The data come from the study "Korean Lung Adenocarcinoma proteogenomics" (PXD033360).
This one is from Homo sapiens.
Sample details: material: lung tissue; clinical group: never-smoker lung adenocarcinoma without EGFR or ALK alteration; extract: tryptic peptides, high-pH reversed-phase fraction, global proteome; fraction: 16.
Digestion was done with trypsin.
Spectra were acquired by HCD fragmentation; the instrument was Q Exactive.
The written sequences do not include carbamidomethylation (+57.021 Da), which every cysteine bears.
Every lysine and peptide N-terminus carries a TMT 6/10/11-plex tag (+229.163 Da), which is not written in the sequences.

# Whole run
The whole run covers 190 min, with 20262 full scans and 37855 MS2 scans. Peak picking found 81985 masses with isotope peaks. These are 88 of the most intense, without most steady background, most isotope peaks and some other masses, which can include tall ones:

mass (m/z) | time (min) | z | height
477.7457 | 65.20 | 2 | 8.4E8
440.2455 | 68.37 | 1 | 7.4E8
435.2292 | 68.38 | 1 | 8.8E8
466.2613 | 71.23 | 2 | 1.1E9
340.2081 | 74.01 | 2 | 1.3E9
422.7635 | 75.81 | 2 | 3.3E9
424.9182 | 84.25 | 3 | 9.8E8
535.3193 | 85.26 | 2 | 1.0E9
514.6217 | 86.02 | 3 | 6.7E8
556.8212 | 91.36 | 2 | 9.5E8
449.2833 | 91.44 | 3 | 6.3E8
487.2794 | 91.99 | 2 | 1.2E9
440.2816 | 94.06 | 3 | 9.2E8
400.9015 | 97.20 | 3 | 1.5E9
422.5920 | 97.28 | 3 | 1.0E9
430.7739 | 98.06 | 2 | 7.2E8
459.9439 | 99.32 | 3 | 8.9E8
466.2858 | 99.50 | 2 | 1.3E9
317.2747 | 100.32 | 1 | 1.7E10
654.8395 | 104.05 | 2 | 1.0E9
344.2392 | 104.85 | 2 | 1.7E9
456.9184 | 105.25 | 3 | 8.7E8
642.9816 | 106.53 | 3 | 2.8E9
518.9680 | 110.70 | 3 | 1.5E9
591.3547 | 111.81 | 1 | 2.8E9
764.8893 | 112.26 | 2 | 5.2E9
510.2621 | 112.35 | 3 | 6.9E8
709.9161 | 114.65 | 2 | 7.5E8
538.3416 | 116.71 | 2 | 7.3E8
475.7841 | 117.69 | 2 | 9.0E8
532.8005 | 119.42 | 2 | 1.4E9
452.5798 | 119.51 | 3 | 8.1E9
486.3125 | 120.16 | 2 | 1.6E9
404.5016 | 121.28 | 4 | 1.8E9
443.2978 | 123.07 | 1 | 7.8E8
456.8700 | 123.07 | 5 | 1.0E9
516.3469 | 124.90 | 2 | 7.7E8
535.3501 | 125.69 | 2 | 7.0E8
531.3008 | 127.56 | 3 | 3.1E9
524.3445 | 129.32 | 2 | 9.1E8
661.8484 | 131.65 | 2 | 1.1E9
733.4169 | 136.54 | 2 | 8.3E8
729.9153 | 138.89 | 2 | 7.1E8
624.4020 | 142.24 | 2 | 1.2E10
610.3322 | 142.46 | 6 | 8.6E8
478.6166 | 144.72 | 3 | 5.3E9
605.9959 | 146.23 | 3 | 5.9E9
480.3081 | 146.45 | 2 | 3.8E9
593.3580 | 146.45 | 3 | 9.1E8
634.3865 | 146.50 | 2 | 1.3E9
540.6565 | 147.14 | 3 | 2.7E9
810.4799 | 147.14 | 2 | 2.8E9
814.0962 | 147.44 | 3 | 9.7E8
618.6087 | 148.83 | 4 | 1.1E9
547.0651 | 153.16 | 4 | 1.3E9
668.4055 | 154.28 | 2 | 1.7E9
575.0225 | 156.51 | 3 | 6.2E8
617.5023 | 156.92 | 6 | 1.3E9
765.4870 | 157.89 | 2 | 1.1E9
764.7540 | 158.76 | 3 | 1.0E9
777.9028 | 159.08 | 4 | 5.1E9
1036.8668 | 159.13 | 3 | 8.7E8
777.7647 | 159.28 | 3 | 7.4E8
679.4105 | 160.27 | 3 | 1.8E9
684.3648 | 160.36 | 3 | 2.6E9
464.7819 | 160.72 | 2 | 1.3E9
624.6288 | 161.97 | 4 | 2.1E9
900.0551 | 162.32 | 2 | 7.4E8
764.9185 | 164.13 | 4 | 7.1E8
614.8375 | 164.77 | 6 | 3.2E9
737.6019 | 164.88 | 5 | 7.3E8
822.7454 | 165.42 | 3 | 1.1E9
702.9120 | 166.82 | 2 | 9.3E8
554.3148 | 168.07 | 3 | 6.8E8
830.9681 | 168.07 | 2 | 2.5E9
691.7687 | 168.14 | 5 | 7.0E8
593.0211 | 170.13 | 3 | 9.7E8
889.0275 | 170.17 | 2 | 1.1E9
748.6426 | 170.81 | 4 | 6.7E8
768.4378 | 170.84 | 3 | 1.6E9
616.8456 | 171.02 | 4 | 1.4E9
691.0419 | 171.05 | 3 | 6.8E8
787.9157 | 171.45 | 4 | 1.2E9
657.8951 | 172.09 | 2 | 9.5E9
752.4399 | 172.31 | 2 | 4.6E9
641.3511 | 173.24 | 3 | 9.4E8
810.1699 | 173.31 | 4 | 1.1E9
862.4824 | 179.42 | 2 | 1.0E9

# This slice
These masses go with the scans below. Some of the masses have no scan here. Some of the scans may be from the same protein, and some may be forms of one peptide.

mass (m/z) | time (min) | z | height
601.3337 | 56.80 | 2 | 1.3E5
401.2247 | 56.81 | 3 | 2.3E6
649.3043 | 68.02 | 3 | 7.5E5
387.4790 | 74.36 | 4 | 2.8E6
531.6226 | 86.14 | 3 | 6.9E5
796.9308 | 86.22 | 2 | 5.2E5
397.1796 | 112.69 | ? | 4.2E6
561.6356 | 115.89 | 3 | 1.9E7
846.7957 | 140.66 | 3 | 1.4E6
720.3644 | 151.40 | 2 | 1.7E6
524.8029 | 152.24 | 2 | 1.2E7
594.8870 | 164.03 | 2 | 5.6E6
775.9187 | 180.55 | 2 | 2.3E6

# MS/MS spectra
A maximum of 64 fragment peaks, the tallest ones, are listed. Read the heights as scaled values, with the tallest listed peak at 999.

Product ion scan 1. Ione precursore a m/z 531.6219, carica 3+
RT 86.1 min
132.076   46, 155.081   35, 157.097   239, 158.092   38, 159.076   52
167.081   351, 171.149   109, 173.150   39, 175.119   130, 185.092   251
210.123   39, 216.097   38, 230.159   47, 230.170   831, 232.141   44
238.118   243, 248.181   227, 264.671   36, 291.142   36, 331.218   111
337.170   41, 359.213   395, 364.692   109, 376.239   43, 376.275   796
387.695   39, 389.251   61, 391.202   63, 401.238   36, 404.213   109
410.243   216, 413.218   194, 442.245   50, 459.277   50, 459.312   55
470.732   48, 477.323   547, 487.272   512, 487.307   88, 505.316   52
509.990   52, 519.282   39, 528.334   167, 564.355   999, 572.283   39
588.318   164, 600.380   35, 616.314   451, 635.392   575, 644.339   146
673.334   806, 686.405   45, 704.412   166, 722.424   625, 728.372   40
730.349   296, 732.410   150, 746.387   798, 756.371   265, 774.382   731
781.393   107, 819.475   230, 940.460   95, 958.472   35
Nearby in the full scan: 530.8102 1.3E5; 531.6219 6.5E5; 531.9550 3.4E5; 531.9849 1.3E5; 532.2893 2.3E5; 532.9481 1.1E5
Peak labels: {"y1": 376.275, "y2": 477.323, "y3": 564.355, "y4": 635.392, "y5": 722.424, "y6": 819.475, "y6^2+": 410.243, "b1": 359.213, "b2": 487.272, "b3": 616.314, "b4": 673.334, "b5": 774.382, "b7": 958.472, "y2-H2O": 459.312, "y2-H2O^2+": 230.159, "y5-H2O": 704.412, "y6-H2O^2+": 401.238, "b5-H2O": 756.371, "b7-H2O": 940.460, "a1": 331.218, "a2": 459.277, "a3": 588.318, "a5": 746.387, "int(PS-CO)": 157.097, "int(GT)": 159.076, "int(PS-H2O)": 167.081, "int(PS)": 185.092, "whole tag": 230.170}
Call: EQEGTPSASTK (prob. 0.99)

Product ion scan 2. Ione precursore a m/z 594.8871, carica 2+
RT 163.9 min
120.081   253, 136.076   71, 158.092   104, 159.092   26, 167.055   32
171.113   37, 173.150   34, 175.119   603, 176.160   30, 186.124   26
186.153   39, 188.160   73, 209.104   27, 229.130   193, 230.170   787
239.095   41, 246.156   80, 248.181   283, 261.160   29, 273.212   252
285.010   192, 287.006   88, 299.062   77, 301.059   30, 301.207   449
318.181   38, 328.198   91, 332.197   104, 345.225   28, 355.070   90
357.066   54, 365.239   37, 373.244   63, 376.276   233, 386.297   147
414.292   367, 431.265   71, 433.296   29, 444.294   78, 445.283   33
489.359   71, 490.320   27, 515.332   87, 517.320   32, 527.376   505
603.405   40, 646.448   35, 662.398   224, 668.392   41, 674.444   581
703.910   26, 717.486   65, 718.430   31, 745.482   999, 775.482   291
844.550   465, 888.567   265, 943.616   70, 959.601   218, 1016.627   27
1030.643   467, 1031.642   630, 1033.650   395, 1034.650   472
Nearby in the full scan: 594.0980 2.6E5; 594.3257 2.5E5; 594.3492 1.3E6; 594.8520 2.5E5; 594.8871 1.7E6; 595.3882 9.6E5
Peak labels: {"y1": 175.119, "y2": 246.156, "y3": 345.225, "y4": 444.294, "y5": 515.332, "y6": 662.398, "y7": 775.482, "y8": 888.567, "b1": 301.207, "b2": 414.292, "b3": 527.376, "b4": 674.444, "b5": 745.482, "b6": 844.550, "b7": 943.616, "y1-NH3": 158.092, "y2-NH3": 229.130, "y3-NH3": 328.198, "a1": 273.212, "a2": 386.297, "a4": 646.448, "a5": 717.486, "int(AV)": 171.113, "int(LF)": 261.160, "int(FAV)": 318.181, "int(LFA)": 332.197, "int(LFAV)": 431.265, "int(ILFA)": 445.283, "Imm-F": 120.081, "whole tag": 230.170}
Call: AILFAVVAR (prob. 0.99)

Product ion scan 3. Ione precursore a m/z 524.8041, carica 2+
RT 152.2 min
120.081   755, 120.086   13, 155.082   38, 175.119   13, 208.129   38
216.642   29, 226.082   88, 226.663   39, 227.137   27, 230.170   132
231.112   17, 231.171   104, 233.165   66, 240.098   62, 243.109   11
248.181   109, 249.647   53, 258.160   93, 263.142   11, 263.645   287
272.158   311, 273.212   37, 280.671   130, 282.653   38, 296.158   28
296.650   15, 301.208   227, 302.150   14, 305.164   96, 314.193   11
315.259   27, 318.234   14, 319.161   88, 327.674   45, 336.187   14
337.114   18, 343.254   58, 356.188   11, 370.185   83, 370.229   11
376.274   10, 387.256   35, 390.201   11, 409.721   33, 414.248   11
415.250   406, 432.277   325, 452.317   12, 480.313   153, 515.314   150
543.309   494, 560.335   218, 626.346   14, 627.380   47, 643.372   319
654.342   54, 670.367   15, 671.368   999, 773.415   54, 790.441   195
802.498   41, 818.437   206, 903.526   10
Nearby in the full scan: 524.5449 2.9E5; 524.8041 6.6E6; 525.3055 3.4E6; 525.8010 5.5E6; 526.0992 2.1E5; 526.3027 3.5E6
Peak labels: no ion series assigned
Call: unidentified

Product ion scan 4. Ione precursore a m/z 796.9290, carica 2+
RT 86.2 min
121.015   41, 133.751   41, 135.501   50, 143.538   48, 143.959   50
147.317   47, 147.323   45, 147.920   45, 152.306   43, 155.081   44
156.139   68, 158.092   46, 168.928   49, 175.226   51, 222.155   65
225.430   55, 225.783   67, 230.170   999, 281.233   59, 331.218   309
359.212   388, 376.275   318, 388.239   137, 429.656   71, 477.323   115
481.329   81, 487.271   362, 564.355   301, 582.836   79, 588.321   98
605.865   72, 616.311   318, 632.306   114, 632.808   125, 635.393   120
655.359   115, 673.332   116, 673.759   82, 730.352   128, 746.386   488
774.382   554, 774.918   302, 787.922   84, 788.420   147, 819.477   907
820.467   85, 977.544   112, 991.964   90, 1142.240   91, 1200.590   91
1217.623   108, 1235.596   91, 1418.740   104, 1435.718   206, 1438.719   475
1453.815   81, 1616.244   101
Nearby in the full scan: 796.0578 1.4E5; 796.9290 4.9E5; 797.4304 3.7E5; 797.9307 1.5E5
Same neutral mass as scan 1, at another charge and at about the same time. Recurring here: that scan's b3, b4, b5, y1, y2, y3, y4 and y6.
Peak labels: {"y1": 376.275, "y2": 477.323, "y3": 564.355, "y4": 635.393, "y6": 819.477, "y8": 977.544, "b1": 359.212, "b2": 487.271, "b3": 616.311, "b4": 673.332, "b5": 774.382, "y10-NH3": 1217.623, "a1": 331.218, "a3": 588.321, "a5": 746.386, "precursor-H2O^2+": 787.922, "precursor-NH3^2+": 788.420, "whole tag": 230.170}
Call: EQEGTPSASTK (prob. 0.99)

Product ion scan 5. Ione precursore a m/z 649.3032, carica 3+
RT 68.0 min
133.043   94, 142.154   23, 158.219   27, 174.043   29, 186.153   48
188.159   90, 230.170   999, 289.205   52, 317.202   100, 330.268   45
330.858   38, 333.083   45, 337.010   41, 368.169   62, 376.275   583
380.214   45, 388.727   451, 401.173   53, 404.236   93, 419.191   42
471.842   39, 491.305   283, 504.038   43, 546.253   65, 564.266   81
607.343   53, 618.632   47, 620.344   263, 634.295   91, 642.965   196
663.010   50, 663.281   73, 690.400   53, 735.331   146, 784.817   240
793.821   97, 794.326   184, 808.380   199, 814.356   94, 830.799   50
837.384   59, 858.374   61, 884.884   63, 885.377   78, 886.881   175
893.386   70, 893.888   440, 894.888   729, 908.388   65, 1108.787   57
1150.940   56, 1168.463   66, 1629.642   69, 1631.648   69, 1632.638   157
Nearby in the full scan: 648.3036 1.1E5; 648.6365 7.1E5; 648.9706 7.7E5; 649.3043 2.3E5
Peak labels: {"y1": 376.275, "y2": 491.305, "y3": 620.344, "y4^2+": 388.727, "y12^2+": 814.356, "b1": 317.202, "b2": 404.236, "b3": 564.266, "b5": 735.331, "b9": 1168.463, "b12^2+": 784.817, "y4-NH3^2+": 380.214, "b3-H2O": 546.253, "a1": 289.205, "precursor-NH3^3+": 642.965, "Imm-C(cam)": 133.043, "whole tag": 230.170}
Call: SSCNGTCGDREDK as its M+2 isotope (prob. 0.99)

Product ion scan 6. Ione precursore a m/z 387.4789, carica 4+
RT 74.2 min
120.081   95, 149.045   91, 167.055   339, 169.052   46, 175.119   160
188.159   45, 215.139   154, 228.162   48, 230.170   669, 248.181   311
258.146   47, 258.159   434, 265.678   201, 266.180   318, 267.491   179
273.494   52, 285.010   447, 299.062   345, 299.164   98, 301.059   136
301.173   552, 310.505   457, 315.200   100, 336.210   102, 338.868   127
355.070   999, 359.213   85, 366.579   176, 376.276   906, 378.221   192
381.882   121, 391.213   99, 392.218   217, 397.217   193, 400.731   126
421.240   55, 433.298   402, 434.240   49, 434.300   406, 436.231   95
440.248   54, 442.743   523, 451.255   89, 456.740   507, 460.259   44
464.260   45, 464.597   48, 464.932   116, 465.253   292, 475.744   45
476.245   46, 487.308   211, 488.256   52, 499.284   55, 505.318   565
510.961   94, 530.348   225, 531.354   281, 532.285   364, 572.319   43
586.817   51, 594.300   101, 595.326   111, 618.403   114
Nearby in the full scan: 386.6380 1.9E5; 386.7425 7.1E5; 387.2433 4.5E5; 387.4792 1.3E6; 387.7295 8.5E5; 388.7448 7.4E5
Peak labels: {"y1": 376.276, "y2": 505.318, "y3": 618.403, "b2^2+": 258.159, "b3^2+": 336.210, "b4^2+": 400.731, "b4^3+": 267.491, "b5^2+": 465.253, "b5^3+": 310.505, "b7^3+": 391.213, "y2-H2O": 487.308, "y7-H2O^2+": 572.319, "b4-NH3^2+": 392.218, "b5-NH3^2+": 456.740, "whole tag": 230.170}
Call: REREEIEK (prob. 0.80); or anything else (prob. 0.20)

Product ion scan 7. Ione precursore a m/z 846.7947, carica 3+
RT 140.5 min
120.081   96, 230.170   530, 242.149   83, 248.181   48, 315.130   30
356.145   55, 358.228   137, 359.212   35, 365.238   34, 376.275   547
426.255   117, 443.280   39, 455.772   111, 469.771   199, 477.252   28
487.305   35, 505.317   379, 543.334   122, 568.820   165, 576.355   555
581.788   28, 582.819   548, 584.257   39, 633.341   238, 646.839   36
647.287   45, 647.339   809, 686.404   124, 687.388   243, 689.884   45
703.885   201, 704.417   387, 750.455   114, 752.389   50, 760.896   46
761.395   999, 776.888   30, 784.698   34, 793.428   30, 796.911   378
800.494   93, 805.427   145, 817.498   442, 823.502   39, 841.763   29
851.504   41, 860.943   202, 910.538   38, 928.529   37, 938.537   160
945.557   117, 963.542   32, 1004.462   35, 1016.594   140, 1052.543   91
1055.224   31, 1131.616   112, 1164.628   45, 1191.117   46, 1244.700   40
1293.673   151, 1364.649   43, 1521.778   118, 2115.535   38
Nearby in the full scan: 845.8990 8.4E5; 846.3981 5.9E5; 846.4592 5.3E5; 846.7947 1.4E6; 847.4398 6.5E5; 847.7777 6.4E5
Peak labels: {"y1": 376.275, "y2": 505.317, "y3": 576.355, "y4": 704.417, "y5": 817.498, "y6": 945.557, "y7": 1016.594, "y8": 1131.616, "y9": 1244.700, "y2-H2O": 487.305, "y4-H2O": 686.404, "y6-NH3": 928.529, "int(DAQ)": 315.130, "int(PEE)": 356.145, "int(PEEID)": 584.257, "whole tag": 230.170}
Call: ARQYTSPEEIDAQLQAEK as its M+3 isotope (prob. 0.90)

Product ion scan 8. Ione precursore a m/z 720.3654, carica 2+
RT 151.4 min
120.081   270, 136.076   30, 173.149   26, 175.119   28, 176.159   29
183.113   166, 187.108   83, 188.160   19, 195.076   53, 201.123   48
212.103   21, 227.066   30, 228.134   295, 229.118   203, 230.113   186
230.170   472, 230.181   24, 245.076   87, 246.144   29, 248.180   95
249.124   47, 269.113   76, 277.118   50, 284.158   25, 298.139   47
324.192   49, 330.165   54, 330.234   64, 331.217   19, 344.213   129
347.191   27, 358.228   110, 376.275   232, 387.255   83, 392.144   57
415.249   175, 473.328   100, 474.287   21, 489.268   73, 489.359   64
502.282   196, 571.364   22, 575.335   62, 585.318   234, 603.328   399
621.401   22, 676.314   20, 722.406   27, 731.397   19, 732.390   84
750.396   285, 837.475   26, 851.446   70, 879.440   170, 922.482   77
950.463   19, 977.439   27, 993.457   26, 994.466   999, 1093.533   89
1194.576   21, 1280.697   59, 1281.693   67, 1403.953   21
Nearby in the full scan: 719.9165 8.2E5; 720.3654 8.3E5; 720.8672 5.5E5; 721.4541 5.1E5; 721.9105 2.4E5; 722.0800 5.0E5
Peak labels: {"y2": 246.144, "y3": 347.191, "b1": 344.213, "b2": 415.249, "b3": 502.282, "b4": 603.328, "b5": 750.396, "b6": 879.440, "b7": 994.466, "b8": 1093.533, "b9": 1194.576, "y2-H2O": 228.134, "y2-NH3": 229.118, "y3-NH3": 330.165, "b4-H2O": 585.318, "b5-H2O": 732.390, "b7-NH3": 977.439, "a2": 387.255, "a3": 474.287, "a4": 575.335, "a5": 722.406, "a6": 851.446, "int(VT-H2O)": 183.113, "int(VT)": 201.123, "int(TQ-H2O)": 212.103, "int(ED-H2O)": 227.066, "int(TQ)": 230.113, "int(ED)": 245.076, "int(TF)": 249.124, "int(FE)": 277.118, "int(FED)": 392.144, "Imm-F": 120.081, "whole tag": 230.170}
Call: NASTFEDVTQV (prob. 0.99)

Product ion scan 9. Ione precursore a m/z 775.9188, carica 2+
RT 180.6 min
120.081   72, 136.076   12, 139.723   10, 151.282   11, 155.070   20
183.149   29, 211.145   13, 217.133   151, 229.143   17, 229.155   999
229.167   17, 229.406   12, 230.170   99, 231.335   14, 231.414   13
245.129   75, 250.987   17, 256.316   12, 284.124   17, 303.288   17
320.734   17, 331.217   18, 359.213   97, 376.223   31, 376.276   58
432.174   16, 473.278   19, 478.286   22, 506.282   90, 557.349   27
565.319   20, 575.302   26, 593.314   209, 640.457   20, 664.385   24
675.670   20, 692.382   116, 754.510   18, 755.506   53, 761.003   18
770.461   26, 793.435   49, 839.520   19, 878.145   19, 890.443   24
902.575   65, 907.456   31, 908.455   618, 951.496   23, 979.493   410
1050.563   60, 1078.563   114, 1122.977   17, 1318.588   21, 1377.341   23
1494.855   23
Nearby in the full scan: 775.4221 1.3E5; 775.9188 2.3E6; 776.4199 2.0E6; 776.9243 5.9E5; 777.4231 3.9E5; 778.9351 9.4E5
Peak labels: {"y2": 229.155, "y3": 376.223, "y4": 473.278, "b1": 359.213, "b2": 506.282, "b3": 593.314, "b4": 692.382, "b5": 793.435, "b6": 908.455, "b7": 979.493, "b8": 1078.563, "y2-H2O": 211.145, "b3-H2O": 575.302, "b6-H2O": 890.443, "a1": 331.217, "a2": 478.286, "a3": 565.319, "a4": 664.385, "a7": 951.496, "a8": 1050.563, "int(PF-CO)": 217.133, "int(PF)": 245.129, "Imm-F": 120.081, "whole tag": 230.170}
Call: EFSVTDAVPFPI (prob. 0.99)

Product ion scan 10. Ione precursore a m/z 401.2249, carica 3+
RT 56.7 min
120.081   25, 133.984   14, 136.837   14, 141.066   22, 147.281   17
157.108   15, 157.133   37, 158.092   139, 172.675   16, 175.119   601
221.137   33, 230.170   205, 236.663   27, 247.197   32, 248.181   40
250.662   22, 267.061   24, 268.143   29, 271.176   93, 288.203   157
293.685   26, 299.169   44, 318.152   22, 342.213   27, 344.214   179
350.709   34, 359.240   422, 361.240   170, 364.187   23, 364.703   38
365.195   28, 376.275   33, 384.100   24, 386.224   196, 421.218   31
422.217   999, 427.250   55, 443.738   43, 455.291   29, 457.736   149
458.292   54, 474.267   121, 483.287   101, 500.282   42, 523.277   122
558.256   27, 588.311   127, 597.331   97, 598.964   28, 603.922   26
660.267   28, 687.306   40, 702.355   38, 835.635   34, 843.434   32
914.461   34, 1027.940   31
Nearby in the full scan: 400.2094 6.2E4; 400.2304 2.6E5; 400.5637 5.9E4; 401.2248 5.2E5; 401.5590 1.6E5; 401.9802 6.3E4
Peak labels: {"y1": 175.119, "y2": 288.203, "y3": 359.240, "y4^2+": 236.663, "y5^2+": 293.685, "b6": 914.461, "y1-H2O": 157.108, "y1-NH3": 158.092, "y2-NH3": 271.176, "y3-NH3": 342.213, "whole tag": 230.170}
Call: EPCNLALR (prob. 0.99)

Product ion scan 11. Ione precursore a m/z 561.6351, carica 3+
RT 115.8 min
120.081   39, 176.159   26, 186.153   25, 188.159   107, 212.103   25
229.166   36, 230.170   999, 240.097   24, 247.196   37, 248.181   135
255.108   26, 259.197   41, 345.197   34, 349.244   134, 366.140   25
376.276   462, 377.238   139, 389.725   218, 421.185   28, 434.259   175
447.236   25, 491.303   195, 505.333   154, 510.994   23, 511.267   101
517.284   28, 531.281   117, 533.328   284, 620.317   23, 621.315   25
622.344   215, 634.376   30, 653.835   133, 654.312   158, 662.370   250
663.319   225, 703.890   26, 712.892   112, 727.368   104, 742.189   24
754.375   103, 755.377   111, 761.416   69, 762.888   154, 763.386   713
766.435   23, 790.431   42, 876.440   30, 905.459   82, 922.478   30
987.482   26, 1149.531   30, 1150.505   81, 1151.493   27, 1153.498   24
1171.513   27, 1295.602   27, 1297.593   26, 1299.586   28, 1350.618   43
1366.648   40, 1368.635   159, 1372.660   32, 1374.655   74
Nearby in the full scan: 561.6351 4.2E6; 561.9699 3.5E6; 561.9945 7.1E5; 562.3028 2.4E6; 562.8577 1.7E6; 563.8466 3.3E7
Peak labels: {"y1": 376.276, "y2": 491.303, "y3": 622.344, "y4^2+": 389.725, "y5^2+": 447.236, "y6^2+": 511.267, "y9^2+": 653.835, "b1": 377.238, "b2": 434.259, "b3": 533.328, "b4": 662.370, "b5": 790.431, "b6": 905.459, "b7^2+": 531.281, "b9^2+": 654.312, "y4-NH3": 761.416, "y5-NH3": 876.440, "a1": 349.244, "a3": 505.333, "a4": 634.376, "Imm-F": 120.081, "whole tag": 230.170}
Call: FGVEQDRMDK (prob. 0.99)

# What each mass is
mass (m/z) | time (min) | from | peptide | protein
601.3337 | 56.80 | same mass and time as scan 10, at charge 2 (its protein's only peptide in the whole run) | EPCNLALR | TXK (rests on one peptide)
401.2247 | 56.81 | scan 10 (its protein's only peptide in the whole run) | EPCNLALR | TXK (rests on one peptide)
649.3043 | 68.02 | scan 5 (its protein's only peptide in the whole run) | SSCNGTCGDREDK as its M+2 isotope | STK17B (rests on one peptide)
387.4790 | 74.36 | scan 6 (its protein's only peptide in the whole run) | REREEIEK (uncertain) | PDAP1, if the peptide is right (rests on one peptide)
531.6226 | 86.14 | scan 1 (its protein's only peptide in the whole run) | EQEGTPSASTK | CASKIN2 (rests on one peptide)
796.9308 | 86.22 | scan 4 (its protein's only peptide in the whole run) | EQEGTPSASTK | CASKIN2 (rests on one peptide)
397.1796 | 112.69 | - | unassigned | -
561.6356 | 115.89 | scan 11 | FGVEQDRMDK | CTTN
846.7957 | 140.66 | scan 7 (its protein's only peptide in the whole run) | ARQYTSPEEIDAQLQAEK as its M+3 isotope | PDAP1 (rests on one peptide)
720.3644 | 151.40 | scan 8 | NASTFEDVTQV | CTTN
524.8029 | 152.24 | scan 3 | unassigned | -
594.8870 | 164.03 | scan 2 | AILFAVVAR | VAMP7
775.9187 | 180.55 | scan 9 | EFSVTDAVPFPI | HSPH1

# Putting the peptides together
- Scans 8 and 11: 2 peptides of Src substrate cortactin (CTTN, Q14247). These scans cover residues 88-97 and 320-330 of its 550 residues.